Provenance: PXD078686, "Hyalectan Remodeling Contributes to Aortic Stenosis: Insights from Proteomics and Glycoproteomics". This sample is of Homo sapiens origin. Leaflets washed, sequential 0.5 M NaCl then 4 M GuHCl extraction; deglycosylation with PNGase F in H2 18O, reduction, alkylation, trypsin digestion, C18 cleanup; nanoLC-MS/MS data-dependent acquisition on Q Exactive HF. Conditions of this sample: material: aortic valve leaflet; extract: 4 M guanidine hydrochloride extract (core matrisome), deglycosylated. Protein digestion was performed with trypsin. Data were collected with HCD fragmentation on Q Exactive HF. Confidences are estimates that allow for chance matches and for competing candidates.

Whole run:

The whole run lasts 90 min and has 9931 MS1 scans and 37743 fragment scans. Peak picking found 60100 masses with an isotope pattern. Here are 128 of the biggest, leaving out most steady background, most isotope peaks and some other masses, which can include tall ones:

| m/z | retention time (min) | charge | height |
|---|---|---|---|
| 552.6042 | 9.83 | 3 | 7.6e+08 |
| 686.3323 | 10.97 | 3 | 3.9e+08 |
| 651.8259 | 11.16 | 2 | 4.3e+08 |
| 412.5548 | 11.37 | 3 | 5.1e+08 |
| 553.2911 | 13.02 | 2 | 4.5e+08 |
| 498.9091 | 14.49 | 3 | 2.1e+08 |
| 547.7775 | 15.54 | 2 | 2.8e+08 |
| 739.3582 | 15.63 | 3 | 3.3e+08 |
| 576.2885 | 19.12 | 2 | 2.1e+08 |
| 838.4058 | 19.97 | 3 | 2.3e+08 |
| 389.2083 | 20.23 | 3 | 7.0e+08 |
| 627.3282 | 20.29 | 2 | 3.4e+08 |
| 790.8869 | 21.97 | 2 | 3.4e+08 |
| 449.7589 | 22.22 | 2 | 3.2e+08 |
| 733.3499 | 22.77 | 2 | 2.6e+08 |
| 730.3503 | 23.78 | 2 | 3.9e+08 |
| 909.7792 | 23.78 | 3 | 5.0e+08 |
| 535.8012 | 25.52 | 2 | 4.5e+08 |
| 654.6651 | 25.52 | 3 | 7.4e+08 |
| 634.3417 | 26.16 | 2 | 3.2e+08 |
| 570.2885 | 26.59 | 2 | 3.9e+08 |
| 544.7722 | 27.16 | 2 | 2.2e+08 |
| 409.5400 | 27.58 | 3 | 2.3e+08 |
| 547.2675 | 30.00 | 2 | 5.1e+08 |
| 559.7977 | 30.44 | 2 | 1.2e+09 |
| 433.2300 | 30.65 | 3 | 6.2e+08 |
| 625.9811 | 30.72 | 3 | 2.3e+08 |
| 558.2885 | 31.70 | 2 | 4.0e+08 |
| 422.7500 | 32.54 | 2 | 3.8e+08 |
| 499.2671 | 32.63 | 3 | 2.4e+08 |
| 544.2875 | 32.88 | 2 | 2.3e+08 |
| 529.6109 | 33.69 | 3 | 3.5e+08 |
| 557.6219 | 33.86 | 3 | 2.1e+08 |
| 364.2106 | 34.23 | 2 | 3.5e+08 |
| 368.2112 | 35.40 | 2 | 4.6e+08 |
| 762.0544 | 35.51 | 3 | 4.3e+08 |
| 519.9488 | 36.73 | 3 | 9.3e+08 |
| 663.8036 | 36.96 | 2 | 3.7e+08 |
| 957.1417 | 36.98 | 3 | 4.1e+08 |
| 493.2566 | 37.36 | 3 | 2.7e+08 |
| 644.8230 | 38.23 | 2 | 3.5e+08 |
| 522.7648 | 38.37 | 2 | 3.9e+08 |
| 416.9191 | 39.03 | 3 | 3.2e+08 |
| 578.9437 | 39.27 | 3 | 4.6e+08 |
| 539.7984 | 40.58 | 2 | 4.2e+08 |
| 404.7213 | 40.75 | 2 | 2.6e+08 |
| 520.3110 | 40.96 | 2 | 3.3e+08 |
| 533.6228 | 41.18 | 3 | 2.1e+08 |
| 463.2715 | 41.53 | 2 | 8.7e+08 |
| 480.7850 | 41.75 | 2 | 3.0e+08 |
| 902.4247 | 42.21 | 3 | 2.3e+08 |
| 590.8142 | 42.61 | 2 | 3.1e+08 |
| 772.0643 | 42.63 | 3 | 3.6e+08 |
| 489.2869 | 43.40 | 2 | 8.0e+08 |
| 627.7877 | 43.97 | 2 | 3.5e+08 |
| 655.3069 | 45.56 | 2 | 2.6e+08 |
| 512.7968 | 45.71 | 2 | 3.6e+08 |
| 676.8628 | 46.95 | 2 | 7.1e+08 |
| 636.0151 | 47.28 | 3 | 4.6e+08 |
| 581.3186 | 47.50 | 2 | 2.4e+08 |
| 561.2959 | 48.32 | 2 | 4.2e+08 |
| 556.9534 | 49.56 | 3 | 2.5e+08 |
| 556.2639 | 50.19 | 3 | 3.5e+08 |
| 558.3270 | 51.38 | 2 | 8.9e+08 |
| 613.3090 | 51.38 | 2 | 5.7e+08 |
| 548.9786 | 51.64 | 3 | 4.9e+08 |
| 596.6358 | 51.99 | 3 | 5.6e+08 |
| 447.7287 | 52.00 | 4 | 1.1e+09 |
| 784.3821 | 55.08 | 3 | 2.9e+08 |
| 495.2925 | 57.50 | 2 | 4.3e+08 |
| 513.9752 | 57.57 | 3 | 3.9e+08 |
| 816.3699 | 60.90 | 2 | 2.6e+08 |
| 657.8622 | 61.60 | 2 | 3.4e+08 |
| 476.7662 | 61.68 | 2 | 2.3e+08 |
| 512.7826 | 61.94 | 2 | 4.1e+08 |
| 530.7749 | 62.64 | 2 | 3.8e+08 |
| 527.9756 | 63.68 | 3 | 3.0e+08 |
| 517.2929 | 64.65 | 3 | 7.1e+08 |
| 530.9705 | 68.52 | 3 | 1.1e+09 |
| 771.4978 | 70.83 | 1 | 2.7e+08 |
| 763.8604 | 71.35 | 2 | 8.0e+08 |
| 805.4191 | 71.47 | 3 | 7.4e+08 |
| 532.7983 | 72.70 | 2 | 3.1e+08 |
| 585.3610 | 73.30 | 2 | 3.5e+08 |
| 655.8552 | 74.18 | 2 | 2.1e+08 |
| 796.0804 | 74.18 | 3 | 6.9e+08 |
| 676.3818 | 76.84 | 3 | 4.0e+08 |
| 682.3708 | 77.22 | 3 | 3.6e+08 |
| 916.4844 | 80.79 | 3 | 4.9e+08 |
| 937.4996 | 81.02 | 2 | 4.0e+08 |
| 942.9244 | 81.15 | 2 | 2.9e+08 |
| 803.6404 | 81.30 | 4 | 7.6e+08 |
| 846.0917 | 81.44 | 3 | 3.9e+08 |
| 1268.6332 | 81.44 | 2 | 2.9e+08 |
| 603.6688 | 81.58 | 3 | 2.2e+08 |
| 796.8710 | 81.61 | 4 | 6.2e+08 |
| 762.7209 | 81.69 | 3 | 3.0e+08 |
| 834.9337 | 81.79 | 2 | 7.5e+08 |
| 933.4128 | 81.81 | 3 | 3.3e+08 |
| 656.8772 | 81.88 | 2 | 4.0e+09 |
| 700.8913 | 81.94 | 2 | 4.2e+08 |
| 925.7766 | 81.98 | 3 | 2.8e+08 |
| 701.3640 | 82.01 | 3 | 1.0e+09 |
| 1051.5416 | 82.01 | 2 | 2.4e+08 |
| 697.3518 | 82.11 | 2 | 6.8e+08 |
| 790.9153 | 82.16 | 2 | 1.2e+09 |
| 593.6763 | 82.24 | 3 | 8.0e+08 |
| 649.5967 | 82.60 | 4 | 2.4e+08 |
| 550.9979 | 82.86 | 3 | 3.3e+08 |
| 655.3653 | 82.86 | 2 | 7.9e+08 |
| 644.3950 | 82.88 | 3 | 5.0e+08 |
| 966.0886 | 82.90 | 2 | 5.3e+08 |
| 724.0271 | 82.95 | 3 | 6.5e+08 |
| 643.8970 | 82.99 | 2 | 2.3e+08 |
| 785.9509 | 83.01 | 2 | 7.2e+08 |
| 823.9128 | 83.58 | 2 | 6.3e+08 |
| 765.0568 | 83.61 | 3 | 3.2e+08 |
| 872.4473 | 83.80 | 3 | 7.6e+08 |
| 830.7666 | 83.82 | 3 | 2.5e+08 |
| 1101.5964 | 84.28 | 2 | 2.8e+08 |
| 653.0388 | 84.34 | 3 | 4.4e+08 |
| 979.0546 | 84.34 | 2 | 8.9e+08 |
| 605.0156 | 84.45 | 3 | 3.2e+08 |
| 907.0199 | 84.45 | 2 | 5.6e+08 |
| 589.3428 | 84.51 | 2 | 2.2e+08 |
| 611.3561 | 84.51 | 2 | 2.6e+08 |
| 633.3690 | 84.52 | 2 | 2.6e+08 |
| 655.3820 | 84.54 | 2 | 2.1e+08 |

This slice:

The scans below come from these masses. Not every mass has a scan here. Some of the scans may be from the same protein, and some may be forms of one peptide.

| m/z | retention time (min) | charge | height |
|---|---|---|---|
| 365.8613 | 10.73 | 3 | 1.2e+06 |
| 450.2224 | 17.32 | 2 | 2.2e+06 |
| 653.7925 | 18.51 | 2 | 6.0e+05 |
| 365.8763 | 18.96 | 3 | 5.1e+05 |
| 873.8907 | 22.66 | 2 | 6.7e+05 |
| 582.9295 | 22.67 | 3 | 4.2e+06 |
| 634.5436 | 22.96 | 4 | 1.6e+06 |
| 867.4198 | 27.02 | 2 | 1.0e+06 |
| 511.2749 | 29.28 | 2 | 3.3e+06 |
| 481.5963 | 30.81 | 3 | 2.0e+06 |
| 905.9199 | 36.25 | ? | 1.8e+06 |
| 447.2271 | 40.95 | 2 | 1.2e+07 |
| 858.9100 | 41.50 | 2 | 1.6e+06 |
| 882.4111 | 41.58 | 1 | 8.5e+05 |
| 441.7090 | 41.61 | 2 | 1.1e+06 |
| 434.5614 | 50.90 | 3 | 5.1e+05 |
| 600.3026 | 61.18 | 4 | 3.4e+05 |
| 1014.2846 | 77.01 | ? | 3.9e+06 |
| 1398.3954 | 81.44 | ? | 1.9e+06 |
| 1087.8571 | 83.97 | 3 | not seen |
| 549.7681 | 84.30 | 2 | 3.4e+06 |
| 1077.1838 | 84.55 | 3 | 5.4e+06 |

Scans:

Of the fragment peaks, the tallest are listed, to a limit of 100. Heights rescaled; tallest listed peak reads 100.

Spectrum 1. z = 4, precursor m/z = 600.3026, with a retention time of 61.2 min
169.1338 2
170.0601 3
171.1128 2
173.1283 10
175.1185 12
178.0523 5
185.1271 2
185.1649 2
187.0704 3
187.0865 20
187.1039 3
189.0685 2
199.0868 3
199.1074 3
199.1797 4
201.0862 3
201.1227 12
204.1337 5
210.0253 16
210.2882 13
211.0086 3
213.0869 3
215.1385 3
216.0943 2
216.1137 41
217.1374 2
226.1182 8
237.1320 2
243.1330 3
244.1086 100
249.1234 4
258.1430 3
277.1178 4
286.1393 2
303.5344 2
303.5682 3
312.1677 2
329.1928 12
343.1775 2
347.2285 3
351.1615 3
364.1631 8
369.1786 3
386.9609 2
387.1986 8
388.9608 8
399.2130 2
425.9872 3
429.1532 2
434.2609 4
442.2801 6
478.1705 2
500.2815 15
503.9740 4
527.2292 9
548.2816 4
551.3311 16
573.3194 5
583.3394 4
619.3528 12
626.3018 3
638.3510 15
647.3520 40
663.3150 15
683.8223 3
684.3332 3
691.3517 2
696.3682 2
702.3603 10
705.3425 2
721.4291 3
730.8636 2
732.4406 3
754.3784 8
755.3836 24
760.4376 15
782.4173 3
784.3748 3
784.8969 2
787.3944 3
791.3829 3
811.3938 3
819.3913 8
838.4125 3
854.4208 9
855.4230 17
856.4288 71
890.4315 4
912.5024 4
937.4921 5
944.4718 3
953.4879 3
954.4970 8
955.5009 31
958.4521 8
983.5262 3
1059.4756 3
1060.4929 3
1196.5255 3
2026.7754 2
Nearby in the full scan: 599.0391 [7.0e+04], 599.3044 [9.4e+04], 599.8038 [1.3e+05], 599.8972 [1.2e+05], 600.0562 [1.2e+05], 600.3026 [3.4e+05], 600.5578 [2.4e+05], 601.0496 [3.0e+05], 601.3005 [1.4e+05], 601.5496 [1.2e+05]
Shortlist:
- RTELFIAAEGIHTGQFVYC(+57.02)GK as its M+1 isotope (weak, 60%)
- RTELFIAAEGIHTGQ(+0.98)FVYC(+57.02)GK (very weak, 20%)
- something unlisted (very weak, 20%)
The extra dalton could be deamidation or an isotope peak.
Labelled peaks (best match): 204.1337 is y2, 364.1631 is y3, 387.1986 is b3, 500.2815 is b4, 527.2292 is y4, 619.3528 is a5, 626.3018 is y5, 647.3520 is b5, 683.8223 is y12++, 732.4406 is a6, 760.4376 is b6, 819.3913 is y15++, 958.4521 is y8, 1059.4756 is y9

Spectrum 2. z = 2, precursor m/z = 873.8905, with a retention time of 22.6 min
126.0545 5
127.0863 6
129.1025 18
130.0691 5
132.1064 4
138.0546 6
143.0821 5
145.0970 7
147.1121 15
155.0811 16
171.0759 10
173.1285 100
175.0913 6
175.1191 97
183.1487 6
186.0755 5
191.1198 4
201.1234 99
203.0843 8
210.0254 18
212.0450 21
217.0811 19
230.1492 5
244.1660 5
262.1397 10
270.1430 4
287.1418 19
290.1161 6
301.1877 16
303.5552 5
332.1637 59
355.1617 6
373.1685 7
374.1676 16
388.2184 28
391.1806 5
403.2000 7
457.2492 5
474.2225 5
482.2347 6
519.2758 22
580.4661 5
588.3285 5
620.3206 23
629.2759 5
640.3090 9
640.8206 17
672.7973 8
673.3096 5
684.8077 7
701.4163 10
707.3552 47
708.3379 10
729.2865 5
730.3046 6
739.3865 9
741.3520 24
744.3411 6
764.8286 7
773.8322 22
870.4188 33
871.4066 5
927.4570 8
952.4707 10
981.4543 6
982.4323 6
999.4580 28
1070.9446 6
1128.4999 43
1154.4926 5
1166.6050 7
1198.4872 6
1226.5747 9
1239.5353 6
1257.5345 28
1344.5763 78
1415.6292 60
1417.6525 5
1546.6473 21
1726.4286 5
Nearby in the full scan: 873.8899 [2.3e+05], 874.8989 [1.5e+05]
Shortlist:
- SLMASEEEYSTKEDK (very strong, 99%)
Labelled peaks: 129.1025 is y1-H2O, 147.1121 is y1, 173.1285 is a2, 175.0913 is internal-MA-CO, 201.1234 is b2, 203.0843 is internal-MA, 217.0811 is internal-SE, 230.1492 is internal-TK, 262.1397 is y2, 290.1161 is internal-MAS, 332.1637 is b3, 373.1685 is y3-H2O, 391.1806 is y3, 403.2000 is b4, 519.2758 is y4, 620.3206 is y5, 629.2759 is y10++, 672.7973 is y11++, 707.3552 is y6, 730.3046 is b7-H2O, 764.8286 is y13-H2O++, 773.8322 is y13++, 870.4188 is y7, 981.4543 is y8-H2O, 982.4323 is y8-NH3, 999.4580 is y8, 1128.4999 is y9, 1239.5353 is y10-H2O, 1257.5345 is y10, 1344.5763 is y11, 1415.6292 is y12, 1546.6473 is y13

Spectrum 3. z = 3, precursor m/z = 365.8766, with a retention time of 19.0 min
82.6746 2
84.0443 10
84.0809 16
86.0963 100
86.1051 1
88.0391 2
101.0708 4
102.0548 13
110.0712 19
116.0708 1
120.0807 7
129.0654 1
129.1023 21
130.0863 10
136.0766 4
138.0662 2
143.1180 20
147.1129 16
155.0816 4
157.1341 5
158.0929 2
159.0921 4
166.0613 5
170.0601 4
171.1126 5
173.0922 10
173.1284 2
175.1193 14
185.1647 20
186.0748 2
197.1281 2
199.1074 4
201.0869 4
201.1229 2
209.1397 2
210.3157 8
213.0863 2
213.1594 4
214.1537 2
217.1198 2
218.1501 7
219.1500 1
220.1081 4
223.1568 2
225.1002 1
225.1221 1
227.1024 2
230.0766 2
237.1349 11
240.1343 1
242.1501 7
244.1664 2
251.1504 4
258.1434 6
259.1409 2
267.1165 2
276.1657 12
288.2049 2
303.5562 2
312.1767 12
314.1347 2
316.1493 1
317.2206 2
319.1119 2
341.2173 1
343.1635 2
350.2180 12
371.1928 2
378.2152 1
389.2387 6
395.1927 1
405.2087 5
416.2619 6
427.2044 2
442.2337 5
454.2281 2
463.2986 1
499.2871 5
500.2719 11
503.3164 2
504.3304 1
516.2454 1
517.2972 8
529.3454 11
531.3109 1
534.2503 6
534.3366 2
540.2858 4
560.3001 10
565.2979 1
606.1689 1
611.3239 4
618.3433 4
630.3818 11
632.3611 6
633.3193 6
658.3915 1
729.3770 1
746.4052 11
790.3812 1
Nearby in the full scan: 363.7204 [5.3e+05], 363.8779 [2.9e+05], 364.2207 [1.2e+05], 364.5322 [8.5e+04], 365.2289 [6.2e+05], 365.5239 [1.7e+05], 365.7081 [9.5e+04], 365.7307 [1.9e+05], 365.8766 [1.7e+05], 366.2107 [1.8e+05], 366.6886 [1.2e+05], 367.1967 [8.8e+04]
Shortlist:
- IVHLVEETR (very strong, 99%)
Labelled peaks: 84.0443 is imm. E-H2O, 86.0963 is imm. L/I, 102.0548 is imm. E, 110.0712 is imm. H, 158.0929 is y1-NH3, 175.1193 is y1, 185.1647 is a2, 213.1594 is b2, 259.1409 is y2-NH3, 276.1657 is y2, 350.2180 is b3, 405.2087 is y3, 442.2337 is y7++, 463.2986 is b4, 516.2454 is y4-H2O, 534.2503 is y4, 633.3193 is y5, 729.3770 is y6-NH3, 746.4052 is y6

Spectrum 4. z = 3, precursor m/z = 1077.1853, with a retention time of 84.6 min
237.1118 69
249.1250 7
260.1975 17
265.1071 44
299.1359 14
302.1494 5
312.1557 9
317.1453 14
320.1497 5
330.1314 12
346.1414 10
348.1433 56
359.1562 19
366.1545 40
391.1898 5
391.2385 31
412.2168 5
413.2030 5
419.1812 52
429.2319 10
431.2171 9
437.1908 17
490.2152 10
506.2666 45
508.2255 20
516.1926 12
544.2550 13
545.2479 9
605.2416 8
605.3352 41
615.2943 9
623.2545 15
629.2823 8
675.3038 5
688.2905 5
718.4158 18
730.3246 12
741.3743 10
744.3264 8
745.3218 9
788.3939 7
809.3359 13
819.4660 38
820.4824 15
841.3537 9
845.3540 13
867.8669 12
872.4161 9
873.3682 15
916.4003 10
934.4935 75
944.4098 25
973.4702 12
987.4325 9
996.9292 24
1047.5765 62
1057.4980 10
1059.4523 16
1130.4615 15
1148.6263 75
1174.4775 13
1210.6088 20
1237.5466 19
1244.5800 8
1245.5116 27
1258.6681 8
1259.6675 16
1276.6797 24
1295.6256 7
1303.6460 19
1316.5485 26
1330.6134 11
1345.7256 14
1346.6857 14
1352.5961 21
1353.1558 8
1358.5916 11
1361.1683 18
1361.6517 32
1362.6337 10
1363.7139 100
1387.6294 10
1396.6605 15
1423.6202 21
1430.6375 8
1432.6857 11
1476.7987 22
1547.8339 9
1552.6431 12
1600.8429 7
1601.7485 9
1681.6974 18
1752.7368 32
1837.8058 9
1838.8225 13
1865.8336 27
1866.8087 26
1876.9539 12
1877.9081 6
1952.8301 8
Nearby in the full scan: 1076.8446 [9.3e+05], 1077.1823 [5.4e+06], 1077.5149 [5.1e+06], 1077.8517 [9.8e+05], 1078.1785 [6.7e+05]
Shortlist: unknown

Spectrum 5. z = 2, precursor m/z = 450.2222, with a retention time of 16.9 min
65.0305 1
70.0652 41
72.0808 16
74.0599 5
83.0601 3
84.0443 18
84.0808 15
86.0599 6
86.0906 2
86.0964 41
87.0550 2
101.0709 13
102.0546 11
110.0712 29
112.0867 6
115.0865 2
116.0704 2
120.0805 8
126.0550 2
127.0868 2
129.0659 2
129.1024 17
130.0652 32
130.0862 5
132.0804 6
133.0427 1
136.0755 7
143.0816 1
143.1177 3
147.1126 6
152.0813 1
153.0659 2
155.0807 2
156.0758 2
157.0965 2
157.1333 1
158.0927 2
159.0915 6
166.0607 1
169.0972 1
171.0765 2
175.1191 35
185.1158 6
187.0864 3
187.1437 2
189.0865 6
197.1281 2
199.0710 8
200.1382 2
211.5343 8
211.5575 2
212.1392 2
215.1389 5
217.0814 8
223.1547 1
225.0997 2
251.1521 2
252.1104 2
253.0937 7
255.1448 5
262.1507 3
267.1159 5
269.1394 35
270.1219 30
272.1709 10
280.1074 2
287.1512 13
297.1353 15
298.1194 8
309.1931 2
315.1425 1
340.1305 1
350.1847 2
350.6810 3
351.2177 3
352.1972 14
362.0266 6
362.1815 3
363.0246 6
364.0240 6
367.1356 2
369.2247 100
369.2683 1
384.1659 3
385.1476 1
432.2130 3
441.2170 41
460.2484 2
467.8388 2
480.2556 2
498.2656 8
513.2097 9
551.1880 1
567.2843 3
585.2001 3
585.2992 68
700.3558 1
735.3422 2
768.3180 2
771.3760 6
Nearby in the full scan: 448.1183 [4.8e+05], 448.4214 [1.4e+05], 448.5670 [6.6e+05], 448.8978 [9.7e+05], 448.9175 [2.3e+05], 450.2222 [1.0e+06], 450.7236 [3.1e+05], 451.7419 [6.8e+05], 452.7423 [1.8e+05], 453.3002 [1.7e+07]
Shortlist:
- QWSEPPR (very strong, 99%)
Labelled peaks: 70.0652 is imm. P, 84.0443 is imm. E-H2O, 101.0709 is a1, 102.0546 is imm. E, 112.0867 is imm. R-NH3, 158.0927 is y1-NH3, 159.0915 is imm. W, 175.1191 is y1, 189.0865 is internal-SE-CO, 199.0710 is internal-SE-H2O, 217.0814 is internal-SE, 255.1448 is y2-NH3, 272.1709 is y2, 287.1512 is a2, 297.1353 is b2-H2O, 298.1194 is b2-NH3, 315.1425 is b2, 352.1972 is y3-NH3, 369.2247 is y3, 384.1659 is b3-H2O, 385.1476 is b3-NH3, 441.2170 is parent-H2O++, 480.2556 is y4-H2O, 498.2656 is y4, 513.2097 is b4-H2O, 567.2843 is y5-H2O, 585.2992 is y5, 771.3760 is y6

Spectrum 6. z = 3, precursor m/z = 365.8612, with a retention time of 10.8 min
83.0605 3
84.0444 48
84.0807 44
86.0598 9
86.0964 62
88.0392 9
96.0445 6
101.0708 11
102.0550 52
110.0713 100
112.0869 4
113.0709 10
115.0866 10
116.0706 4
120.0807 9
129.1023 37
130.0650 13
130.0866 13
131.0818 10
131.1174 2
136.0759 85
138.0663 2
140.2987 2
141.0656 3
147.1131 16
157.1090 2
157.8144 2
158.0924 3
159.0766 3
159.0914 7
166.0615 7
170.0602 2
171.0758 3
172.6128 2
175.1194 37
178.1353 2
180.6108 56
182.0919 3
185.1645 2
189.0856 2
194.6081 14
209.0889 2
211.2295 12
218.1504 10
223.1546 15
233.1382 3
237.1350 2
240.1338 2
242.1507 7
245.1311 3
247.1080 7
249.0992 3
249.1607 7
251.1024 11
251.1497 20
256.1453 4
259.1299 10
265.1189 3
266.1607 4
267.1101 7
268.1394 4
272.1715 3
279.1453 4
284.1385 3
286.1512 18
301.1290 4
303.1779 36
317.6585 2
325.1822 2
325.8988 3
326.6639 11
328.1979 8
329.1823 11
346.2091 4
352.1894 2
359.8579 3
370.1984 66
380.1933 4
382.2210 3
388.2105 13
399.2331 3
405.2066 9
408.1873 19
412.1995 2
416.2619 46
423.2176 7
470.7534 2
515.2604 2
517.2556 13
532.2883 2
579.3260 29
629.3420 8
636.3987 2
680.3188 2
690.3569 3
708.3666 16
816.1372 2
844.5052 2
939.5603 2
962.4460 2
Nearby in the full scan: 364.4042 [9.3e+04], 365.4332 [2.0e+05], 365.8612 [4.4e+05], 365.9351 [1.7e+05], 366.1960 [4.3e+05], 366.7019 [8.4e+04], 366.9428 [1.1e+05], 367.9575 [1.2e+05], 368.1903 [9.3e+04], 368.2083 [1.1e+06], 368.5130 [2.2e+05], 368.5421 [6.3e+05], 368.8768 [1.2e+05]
Shortlist:
- TGKTEPSFTK (strong, 90%)
Labelled peaks: 84.0444 is imm. E-H2O, 84.0807 is imm. K-NH3, 102.0550 is imm. E, 116.0706 is y2-NH3++, 120.0807 is imm. F, 129.1023 is y1-H2O, 130.0866 is y1-NH3, 131.0818 is a2, 141.0656 is b2-H2O, 147.1131 is y1, 159.0766 is b2, 259.1299 is b5++, 359.8579 is parent-H2O+++, 405.2066 is y7++, 517.2556 is b5, 690.3569 is y6-H2O, 708.3666 is y6

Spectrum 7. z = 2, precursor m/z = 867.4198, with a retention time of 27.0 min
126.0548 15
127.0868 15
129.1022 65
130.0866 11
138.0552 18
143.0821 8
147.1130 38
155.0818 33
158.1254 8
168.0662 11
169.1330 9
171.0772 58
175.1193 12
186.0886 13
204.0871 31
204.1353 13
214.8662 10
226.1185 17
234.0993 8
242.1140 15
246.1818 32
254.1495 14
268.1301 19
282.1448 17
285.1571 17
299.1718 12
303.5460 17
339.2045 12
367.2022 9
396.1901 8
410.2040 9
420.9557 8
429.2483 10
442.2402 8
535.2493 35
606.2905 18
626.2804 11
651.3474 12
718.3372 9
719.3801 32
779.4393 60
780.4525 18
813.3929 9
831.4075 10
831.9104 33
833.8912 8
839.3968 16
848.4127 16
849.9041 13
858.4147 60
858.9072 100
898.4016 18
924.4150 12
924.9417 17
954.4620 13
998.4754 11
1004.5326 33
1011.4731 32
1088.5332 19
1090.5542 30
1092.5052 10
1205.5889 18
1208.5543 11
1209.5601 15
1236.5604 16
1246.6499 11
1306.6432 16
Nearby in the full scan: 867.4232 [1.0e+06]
Shortlist:
- QGLETDNKELAC(+57.02)EVK (very strong, 99%)
Labelled peaks: 129.1022 is y1-H2O, 130.0866 is y1-NH3, 147.1130 is y1, 186.0886 is b2, 246.1818 is y2, 282.1448 is b3-NH3, 299.1718 is b3, 410.2040 is b4-H2O, 535.2493 is y4, 606.2905 is y5, 626.2804 is b6-H2O, 718.3372 is y12++, 719.3801 is y6, 831.4075 is y7-NH3, 848.4127 is y7, 858.4147 is parent-H2O++, 858.9072 is parent-NH3++, 1090.5542 is y9, 1205.5889 is y10, 1306.6432 is y11

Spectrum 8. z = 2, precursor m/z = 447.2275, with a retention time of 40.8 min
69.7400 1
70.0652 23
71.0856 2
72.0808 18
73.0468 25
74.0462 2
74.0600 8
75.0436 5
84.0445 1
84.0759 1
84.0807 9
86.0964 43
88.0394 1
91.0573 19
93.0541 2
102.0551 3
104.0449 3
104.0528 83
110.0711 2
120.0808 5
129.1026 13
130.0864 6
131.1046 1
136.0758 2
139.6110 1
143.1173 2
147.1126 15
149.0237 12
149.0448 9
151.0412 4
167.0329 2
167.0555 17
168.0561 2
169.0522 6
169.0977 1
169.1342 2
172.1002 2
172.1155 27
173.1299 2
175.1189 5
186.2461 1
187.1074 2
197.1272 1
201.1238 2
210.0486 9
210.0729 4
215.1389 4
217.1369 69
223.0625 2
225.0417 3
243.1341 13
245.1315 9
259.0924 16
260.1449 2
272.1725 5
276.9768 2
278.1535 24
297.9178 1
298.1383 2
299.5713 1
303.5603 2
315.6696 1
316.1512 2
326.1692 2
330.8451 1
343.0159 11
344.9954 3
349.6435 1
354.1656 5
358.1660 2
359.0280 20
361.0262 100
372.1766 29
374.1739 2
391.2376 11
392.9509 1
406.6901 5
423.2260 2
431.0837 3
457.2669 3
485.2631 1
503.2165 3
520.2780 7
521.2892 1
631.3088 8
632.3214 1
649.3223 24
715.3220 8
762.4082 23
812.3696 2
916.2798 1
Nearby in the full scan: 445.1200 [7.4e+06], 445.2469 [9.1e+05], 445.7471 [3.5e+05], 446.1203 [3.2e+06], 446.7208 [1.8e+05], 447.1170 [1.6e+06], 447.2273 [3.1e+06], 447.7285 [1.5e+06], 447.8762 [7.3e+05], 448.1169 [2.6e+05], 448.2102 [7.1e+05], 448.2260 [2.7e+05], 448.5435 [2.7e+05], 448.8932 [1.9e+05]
Shortlist:
- MLEEIMK (very strong, 99%)
Labelled peaks: 84.0445 is imm. E-H2O, 84.0807 is imm. K-NH3, 86.0964 is imm. L/I, 102.0551 is imm. E, 104.0528 is imm. M, 129.1026 is y1-H2O, 130.0864 is y1-NH3, 147.1126 is y1, 217.1369 is a2, 245.1315 is b2, 260.1449 is y2-H2O, 278.1535 is y2, 354.1656 is internal-LEE-H2O, 372.1766 is internal-LEE, 374.1739 is b3, 391.2376 is y3, 485.2631 is internal-LEEI, 503.2165 is b4, 520.2780 is y4, 631.3088 is y5-H2O, 649.3223 is y5, 762.4082 is y6

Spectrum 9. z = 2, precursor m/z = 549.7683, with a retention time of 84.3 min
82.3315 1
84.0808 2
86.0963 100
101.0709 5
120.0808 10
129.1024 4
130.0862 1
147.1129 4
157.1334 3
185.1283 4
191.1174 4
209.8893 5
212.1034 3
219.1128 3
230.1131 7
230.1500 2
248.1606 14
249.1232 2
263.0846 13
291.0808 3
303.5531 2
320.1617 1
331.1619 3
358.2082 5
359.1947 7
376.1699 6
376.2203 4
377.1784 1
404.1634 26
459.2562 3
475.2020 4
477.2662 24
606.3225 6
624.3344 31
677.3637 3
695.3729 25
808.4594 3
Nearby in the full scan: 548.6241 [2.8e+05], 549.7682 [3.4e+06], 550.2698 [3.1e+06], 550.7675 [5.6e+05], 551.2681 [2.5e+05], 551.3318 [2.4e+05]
Shortlist:
- C(+39.99)FLAFTQTK (moderate, 75%)
- something unlisted (very weak, 25%)
Labelled peaks: 84.0808 is imm. K-NH3, 86.0963 is imm. L/I, 101.0709 is imm. Q, 120.0808 is imm. F, 129.1024 is y1-H2O, 130.0862 is y1-NH3, 147.1129 is y1, 157.1334 is internal-LA-CO, 185.1283 is internal-LA, 191.1174 is internal-AF-CO, 212.1034 is internal-TQ-H2O, 219.1128 is internal-AF, 230.1131 is internal-TQ, 230.1500 is y2-H2O, 248.1606 is y2, 249.1232 is internal-FT, 263.0846 is a2, 291.0808 is b2, 320.1617 is internal-AFT, 331.1619 is internal-TQT, 358.2082 is y3-H2O, 359.1947 is y3-NH3, 376.1699 is a3, 376.2203 is y3, 404.1634 is b3, 459.2562 is y4-H2O, 475.2020 is b4, 477.2662 is y4, 606.3225 is y5-H2O, 624.3344 is y5, 677.3637 is y6-H2O, 695.3729 is y6, 808.4594 is y7

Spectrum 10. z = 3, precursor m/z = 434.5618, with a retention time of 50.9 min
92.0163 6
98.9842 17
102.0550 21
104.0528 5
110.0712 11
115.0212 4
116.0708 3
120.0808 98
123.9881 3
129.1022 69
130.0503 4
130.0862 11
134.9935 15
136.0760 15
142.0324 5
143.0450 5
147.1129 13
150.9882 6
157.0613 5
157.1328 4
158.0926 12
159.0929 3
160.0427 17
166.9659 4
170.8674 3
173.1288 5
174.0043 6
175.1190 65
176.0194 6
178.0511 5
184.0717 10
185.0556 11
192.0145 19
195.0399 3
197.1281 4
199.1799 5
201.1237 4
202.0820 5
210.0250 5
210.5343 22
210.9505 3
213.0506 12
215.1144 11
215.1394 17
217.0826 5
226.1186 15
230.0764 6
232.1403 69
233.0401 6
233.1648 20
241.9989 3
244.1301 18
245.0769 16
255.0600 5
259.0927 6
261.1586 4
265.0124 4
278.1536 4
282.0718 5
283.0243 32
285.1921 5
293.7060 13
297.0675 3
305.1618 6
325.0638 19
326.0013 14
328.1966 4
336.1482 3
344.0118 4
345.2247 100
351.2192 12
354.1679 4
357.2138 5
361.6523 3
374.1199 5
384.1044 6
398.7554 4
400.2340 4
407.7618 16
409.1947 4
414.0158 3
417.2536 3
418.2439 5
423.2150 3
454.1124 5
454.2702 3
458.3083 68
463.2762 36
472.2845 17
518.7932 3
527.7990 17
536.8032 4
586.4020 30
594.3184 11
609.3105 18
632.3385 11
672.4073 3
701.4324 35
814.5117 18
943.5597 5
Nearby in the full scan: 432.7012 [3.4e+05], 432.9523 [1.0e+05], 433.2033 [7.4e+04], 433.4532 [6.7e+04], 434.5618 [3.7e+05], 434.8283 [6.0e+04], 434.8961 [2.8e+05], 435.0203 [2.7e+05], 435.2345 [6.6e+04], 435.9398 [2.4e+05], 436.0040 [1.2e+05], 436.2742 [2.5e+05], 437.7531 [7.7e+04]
Shortlist:
- NDEELN(+0.98)KLLGR (very strong, 99%)
Labelled peaks: 102.0550 is imm. E, 158.0926 is y1-NH3, 175.1190 is y1, 202.0820 is a2, 213.0506 is b2-NH3, 215.1144 is y2-NH3, 217.0826 is internal-DE-CO, 230.0764 is b2, 232.1403 is y2, 244.1301 is internal-N(+0.98)K, 245.0769 is internal-DE, 259.0927 is internal-EE, 285.1921 is y5-NH3++, 293.7060 is y5++, 328.1966 is y3-NH3, 345.2247 is y3, 351.2192 is y6++, 357.2138 is internal-LN(+0.98)K, 374.1199 is internal-DEE, 407.7618 is y7++, 458.3083 is y4, 463.2762 is y8-H2O++, 472.2845 is y8++, 527.7990 is y9-H2O++, 536.8032 is y9++, 586.4020 is y5, 594.3184 is y10++, 701.4324 is y6, 814.5117 is y7, 943.5597 is y8

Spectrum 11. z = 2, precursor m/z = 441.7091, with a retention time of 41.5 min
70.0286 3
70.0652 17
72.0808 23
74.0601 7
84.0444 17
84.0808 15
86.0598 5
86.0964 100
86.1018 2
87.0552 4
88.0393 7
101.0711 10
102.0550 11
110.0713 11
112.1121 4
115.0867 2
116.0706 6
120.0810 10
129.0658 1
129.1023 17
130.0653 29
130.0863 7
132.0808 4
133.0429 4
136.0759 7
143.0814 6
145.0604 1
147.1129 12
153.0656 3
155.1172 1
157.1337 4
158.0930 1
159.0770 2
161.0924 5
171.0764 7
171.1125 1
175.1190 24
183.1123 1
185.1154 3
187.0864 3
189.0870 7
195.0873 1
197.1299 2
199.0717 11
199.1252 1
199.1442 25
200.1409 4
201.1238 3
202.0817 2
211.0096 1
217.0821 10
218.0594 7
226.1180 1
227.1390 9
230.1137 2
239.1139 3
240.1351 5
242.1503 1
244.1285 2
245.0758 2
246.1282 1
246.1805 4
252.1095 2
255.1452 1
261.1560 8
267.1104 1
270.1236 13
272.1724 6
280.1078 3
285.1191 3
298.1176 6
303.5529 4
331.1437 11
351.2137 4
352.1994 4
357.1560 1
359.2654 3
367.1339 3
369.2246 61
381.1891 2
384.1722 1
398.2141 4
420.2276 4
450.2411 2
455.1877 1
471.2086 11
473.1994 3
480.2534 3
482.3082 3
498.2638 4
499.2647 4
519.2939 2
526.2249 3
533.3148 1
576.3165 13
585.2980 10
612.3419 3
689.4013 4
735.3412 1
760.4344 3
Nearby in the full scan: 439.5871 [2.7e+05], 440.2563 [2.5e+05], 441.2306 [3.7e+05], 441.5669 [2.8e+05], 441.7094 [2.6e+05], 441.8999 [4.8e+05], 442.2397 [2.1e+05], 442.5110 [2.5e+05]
Compared with scan 5, this peptide measures about 17.03 Da lighter. Recurring here: that scan's y1, y2, y3, y4 and y5. Shifted by that mass: scan 5's b2 to 298.1176.
Shortlist:
- (-17.03)-QWSEPPR (very strong, 99%)
Labelled peaks: 70.0652 is imm. P, 84.0444 is a1, 101.0711 is imm. Q, 102.0550 is imm. E, 158.0930 is y1-NH3, 175.1190 is y1, 255.1452 is y2-NH3, 270.1236 is a2, 272.1724 is y2, 280.1078 is b2-H2O, 298.1176 is b2, 351.2137 is y3-H2O, 352.1994 is y3-NH3, 357.1560 is a3, 369.2246 is y3, 480.2534 is y4-H2O, 498.2638 is y4, 585.2980 is y5

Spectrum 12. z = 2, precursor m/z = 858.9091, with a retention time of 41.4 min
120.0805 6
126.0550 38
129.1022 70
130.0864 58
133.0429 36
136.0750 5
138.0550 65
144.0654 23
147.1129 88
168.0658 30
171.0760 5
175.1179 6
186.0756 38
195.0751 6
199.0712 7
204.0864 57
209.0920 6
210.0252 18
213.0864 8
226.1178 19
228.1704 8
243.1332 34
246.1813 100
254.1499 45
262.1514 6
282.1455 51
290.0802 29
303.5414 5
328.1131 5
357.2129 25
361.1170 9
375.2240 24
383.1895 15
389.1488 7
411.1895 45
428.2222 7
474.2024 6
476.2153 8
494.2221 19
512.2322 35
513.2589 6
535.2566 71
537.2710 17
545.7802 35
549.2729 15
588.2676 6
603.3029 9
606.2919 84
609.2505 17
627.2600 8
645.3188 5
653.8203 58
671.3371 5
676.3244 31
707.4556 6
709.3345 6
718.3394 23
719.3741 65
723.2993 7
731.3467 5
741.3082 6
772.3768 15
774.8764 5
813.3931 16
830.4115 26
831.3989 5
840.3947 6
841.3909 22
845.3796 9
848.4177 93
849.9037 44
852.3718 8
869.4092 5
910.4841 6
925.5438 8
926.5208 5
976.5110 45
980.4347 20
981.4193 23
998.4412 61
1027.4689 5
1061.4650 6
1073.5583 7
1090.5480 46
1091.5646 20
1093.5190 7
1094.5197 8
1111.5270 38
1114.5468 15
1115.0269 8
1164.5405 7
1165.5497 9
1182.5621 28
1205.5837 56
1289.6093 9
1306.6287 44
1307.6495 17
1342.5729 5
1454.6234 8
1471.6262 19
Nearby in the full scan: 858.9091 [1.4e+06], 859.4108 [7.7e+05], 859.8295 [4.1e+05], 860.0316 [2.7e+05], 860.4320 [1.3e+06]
Relative to scan 7, this peptide measures about 17.02 Da lighter. The peaks in common include that scan's y4, y5, y6, y7, y9, y10, y11 and y12++. Shifted by that mass: that scan's b3 to 282.1455.
Shortlist:
- (-17.03)-QGLETDNKELAC(+57.02)EVK (very strong, 99%)
Labelled peaks: 129.1022 is y1-H2O, 130.0864 is y1-NH3, 133.0429 is imm. C(cam), 147.1129 is y1, 228.1704 is y2-H2O, 243.1332 is internal-LE, 246.1813 is y2, 254.1499 is a3, 282.1455 is b3, 290.0802 is internal-C(+57.02)E, 357.2129 is y3-H2O, 361.1170 is internal-AC(+57.02)E, 375.2240 is y3, 383.1895 is a4, 389.1488 is internal-C(+57.02)EV, 411.1895 is b4, 474.2024 is internal-ELAC(+57.02), 494.2221 is b5-H2O, 512.2322 is b5, 535.2566 is y4, 537.2710 is y9-NH3++, 545.7802 is y9++, 603.3029 is y10++, 606.2919 is y5, 609.2505 is b6-H2O, 627.2600 is b6, 653.8203 is y11++, 709.3345 is y12-H2O++, 718.3394 is y12++, 719.3741 is y6, 723.2993 is b7-H2O, 741.3082 is b7, 774.8764 is y13++, 830.4115 is y7-H2O, 831.3989 is y7-NH3, 848.4177 is y7, 849.9037 is parent-H2O++, 852.3718 is b8-NH3, 869.4092 is b8, 976.5110 is y8, 980.4347 is b9-H2O, 981.4193 is b9-NH3, 998.4412 is b9, 1090.5480 is y9, 1093.5190 is b10-H2O, 1094.5197 is b10-H2O iso1, 1111.5270 is b10, 1164.5405 is b11-H2O, 1165.5497 is b11-NH3, 1182.5621 is b11, 1205.5837 is y10, 1289.6093 is y11-NH3, 1306.6287 is y11, 1454.6234 is b13-NH3, 1471.6262 is b13

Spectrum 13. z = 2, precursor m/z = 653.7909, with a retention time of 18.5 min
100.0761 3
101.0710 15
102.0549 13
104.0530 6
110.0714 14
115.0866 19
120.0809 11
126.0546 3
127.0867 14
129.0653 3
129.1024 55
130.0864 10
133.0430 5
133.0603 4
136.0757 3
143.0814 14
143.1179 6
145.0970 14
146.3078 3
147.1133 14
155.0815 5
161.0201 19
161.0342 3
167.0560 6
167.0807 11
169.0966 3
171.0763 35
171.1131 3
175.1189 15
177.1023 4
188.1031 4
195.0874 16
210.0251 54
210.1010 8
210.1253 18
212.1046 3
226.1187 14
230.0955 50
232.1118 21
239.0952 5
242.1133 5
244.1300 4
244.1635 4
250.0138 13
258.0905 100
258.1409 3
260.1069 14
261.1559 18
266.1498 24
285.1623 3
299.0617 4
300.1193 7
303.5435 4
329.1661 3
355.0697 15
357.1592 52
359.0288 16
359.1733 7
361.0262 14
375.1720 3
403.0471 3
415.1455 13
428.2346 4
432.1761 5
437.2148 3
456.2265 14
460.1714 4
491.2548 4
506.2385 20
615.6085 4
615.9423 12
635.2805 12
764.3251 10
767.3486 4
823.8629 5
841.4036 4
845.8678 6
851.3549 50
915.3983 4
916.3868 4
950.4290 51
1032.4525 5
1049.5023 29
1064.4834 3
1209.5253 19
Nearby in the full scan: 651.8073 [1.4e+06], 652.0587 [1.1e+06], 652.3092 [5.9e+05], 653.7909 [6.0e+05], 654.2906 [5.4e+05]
Shortlist:
- PC(+57.02)VVSEENMNK (very strong, 99%)
Labelled peaks: 102.0549 is imm. E, 104.0530 is imm. M, 129.1024 is y1-H2O, 130.0864 is y1-NH3, 133.0430 is imm. C(cam), 147.1133 is y1, 230.0955 is a2, 232.1118 is internal-C(+57.02)V-CO, 244.1300 is y2-NH3, 258.0905 is b2, 260.1069 is internal-C(+57.02)V, 261.1559 is y2, 329.1661 is a3, 357.1592 is b3, 359.1733 is internal-C(+57.02)VV, 375.1720 is y3-NH3, 428.2346 is a4, 456.2265 is b4, 506.2385 is y4, 635.2805 is y5, 764.3251 is y6, 851.3549 is y7, 915.3983 is b8, 950.4290 is y8, 1032.4525 is y9-NH3, 1049.5023 is y9, 1209.5253 is y10

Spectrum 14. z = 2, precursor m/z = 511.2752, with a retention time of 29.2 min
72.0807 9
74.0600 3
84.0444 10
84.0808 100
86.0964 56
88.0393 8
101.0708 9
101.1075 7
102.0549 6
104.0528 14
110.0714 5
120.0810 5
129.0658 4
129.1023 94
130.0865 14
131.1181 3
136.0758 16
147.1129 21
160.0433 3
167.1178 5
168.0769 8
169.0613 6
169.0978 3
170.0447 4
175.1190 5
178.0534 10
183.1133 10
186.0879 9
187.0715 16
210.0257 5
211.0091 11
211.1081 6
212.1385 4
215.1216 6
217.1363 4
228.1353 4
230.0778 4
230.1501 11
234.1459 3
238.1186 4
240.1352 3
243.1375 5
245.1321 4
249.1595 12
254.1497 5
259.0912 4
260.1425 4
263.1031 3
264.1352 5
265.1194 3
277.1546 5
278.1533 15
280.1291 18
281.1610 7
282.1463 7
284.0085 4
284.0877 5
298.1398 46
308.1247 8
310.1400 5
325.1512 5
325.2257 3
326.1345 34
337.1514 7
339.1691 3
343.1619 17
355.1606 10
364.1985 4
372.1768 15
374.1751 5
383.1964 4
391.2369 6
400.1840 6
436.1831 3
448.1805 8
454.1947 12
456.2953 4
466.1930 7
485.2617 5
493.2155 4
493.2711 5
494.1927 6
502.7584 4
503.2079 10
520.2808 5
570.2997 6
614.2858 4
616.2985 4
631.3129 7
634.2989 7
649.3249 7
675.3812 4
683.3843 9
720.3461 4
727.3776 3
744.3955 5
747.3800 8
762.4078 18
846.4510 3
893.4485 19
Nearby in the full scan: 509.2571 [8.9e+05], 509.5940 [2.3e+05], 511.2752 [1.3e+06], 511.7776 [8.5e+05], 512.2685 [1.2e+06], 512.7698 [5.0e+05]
Compared with scan 8, the neutral mass is about 128.10 Da heavier. Shared peaks include that scan's y1, y2, y3, y4, y5 and y6. Moved by the same mass: that scan's b4 to 631.3129 (b5 here).
Shortlist:
- KMLEEIMK (very strong, 99%)
Labelled peaks: 84.0444 is imm. E-H2O, 84.0808 is imm. K-NH3, 86.0964 is imm. L/I, 101.1075 is a1, 102.0549 is imm. E, 104.0528 is imm. M, 129.1023 is y1-H2O, 130.0865 is y1-NH3, 147.1129 is y1, 260.1425 is b2, 278.1533 is y2, 372.1768 is internal-LEE, 374.1751 is internal-MLE, 391.2369 is y3, 485.2617 is internal-LEEI, 502.7584 is parent-NH3++, 520.2808 is y4, 614.2858 is b5-NH3, 631.3129 is b5, 649.3249 is y5, 727.3776 is b6-NH3, 744.3955 is b6, 762.4078 is y6, 893.4485 is y7

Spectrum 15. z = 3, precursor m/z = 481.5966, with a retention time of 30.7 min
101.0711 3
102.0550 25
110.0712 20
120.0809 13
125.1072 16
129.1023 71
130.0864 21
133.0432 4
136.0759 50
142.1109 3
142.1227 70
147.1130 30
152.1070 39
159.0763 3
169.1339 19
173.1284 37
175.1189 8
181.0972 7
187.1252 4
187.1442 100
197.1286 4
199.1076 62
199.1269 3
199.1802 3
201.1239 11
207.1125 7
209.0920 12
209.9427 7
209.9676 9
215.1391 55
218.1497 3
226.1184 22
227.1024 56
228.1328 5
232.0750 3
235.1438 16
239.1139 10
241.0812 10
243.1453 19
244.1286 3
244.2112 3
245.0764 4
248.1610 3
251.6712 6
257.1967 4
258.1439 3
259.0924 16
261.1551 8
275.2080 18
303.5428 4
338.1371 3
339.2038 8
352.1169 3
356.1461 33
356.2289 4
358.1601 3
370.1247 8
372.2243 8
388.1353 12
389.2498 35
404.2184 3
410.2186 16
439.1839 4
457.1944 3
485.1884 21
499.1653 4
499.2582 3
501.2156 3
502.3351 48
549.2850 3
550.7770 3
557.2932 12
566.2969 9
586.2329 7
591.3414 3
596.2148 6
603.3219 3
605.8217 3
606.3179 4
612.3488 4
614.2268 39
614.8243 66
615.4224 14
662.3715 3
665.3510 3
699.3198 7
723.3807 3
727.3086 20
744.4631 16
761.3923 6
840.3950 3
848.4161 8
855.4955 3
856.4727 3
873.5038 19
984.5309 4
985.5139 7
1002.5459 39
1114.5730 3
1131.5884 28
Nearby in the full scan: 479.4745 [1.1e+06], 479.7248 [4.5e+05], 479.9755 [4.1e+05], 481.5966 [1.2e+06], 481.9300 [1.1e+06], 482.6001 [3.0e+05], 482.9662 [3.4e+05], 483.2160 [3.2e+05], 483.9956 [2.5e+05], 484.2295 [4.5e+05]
Shortlist:
- LTPEEEEILNKK (very strong, 99%)
Labelled peaks: 102.0550 is imm. E, 129.1023 is y1-H2O, 130.0864 is y1-NH3, 147.1130 is y1, 187.1442 is a2, 197.1286 is b2-H2O, 215.1391 is b2, 251.6712 is y4++, 257.1967 is y2-H2O, 275.2080 is y2, 338.1371 is internal-PEE-H2O, 356.1461 is internal-PEE, 356.2289 is internal-LNK, 370.1247 is internal-EEE-H2O, 372.2243 is y3-NH3, 388.1353 is internal-EEE, 389.2498 is y3, 410.2186 is y10+++, 457.1944 is internal-TPEE, 485.1884 is internal-PEEE, 501.2156 is internal-EEEI, 502.3351 is y4, 557.2932 is y9-H2O++, 566.2969 is y9++, 605.8217 is y10-H2O++, 606.3179 is y10-H2O++ iso1, 614.2268 is internal-PEEEE, 614.8243 is y10++, 615.4224 is y5, 665.3510 is y11++, 699.3198 is b6, 744.4631 is y6, 855.4955 is y7-H2O, 856.4727 is y7-NH3, 873.5038 is y7, 984.5309 is y8-H2O, 985.5139 is y8-NH3, 1002.5459 is y8, 1114.5730 is y9-NH3, 1131.5884 is y9

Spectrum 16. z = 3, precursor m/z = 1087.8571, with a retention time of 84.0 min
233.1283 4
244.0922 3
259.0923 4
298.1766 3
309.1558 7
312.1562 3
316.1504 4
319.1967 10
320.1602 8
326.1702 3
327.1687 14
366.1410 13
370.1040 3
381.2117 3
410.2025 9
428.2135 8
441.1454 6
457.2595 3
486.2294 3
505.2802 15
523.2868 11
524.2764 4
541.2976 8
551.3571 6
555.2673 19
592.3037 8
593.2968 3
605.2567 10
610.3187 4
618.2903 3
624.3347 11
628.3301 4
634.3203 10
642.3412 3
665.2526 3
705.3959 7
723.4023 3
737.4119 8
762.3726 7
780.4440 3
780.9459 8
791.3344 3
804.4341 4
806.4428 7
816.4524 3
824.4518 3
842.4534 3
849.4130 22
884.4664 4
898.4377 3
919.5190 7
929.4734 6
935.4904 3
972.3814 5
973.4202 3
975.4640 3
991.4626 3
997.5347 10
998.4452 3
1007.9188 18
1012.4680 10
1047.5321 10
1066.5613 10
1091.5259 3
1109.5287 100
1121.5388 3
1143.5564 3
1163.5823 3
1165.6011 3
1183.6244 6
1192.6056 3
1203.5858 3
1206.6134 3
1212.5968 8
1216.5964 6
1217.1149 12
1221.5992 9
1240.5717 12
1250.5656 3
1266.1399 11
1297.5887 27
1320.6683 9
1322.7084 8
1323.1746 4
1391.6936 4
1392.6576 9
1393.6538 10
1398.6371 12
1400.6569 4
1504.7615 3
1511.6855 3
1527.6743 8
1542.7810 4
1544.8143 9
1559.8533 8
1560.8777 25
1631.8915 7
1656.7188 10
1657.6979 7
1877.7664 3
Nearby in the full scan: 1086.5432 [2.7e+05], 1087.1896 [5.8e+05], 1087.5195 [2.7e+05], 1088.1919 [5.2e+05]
Shortlist:
- SLPTQTITIELWGYEETGMPYSQEWTAK as its M+2 isotope (very strong, 99%)
Labelled peaks: 298.1766 is b3, 309.1558 is y5-NH3++, 319.1967 is y3, 327.1687 is internal-PTQ, 381.2117 is b4-H2O, 428.2135 is internal-PTQT, 505.2802 is y4, 541.2976 is internal-PTQTI, 555.2673 is y9++, 605.2567 is internal-PYSQE, 610.3187 is b6-H2O, 628.3301 is b6, 634.3203 is y5, 723.4023 is b7-H2O, 762.3726 is y6, 791.3344 is internal-PYSQEW, 824.4518 is b8-H2O, 842.4534 is b8, 849.4130 is y7, 1012.4680 is y8, 1091.5259 is y9-H2O, 1109.5287 is y9, 1240.5717 is y10, 1297.5887 is y11, 1398.6371 is y12, 1527.6743 is y13, 1656.7188 is y14

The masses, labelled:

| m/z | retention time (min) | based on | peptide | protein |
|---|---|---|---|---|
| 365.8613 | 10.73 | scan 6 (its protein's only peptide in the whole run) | TGKTEPSFTK | DNAJC16 (rests on one peptide) |
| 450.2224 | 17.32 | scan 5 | QWSEPPR | CFHR5 |
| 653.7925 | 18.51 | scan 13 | PC(+57.02)VVSEENMNK | CFHR5 |
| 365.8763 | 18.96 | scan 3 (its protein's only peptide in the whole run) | IVHLVEETR | CPXM2 (rests on one peptide) |
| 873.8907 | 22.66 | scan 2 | SLMASEEEYSTKEDK | TPM2 (or a close relative) |
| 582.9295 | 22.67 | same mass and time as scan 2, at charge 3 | SLMASEEEYSTKEDK | TPM2 (or a close relative) |
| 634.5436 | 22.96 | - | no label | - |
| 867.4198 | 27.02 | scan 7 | QGLETDNKELAC(+57.02)EVK | MYH10 |
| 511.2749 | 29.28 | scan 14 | KMLEEIMK | FGG |
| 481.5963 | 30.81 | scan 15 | LTPEEEEILNKK | RPS8 |
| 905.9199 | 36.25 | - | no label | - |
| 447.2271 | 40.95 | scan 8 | MLEEIMK | FGG |
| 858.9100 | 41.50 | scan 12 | (-17.03)-QGLETDNKELAC(+57.02)EVK | MYH10 |
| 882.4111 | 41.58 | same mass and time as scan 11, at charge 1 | (-17.03)-QWSEPPR | CFHR5 |
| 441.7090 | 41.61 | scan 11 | (-17.03)-QWSEPPR | CFHR5 |
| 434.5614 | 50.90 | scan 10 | NDEELN(+0.98)KLLGR | H2AC4 (or a close relative) |
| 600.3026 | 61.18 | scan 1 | RTELFIAAEGIHTGQFVYC(+57.02)GK as its M+1 isotope (uncertain) | RPL8, if the peptide is right |
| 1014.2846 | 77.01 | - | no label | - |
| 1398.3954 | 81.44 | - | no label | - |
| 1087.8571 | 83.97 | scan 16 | SLPTQTITIELWGYEETGMPYSQEWTAK as its M+2 isotope | SUSD2 |
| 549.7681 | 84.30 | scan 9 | C(+39.99)FLAFTQTK (uncertain) | CLEC3B, if the peptide is right |
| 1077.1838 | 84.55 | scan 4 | no label | - |

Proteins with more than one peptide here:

- Scans 5, 11 and 13: 2 peptides of Complement factor H-related protein 5 (CFHR5, Q9BXR6). These scans cover residues 496-502 and 506-516 of its 569 residues.
- Scans 8 and 14: 2 peptides of Fibrinogen gamma chain (FGG, P02679). These scans cover residues 114-121 of its 453 residues.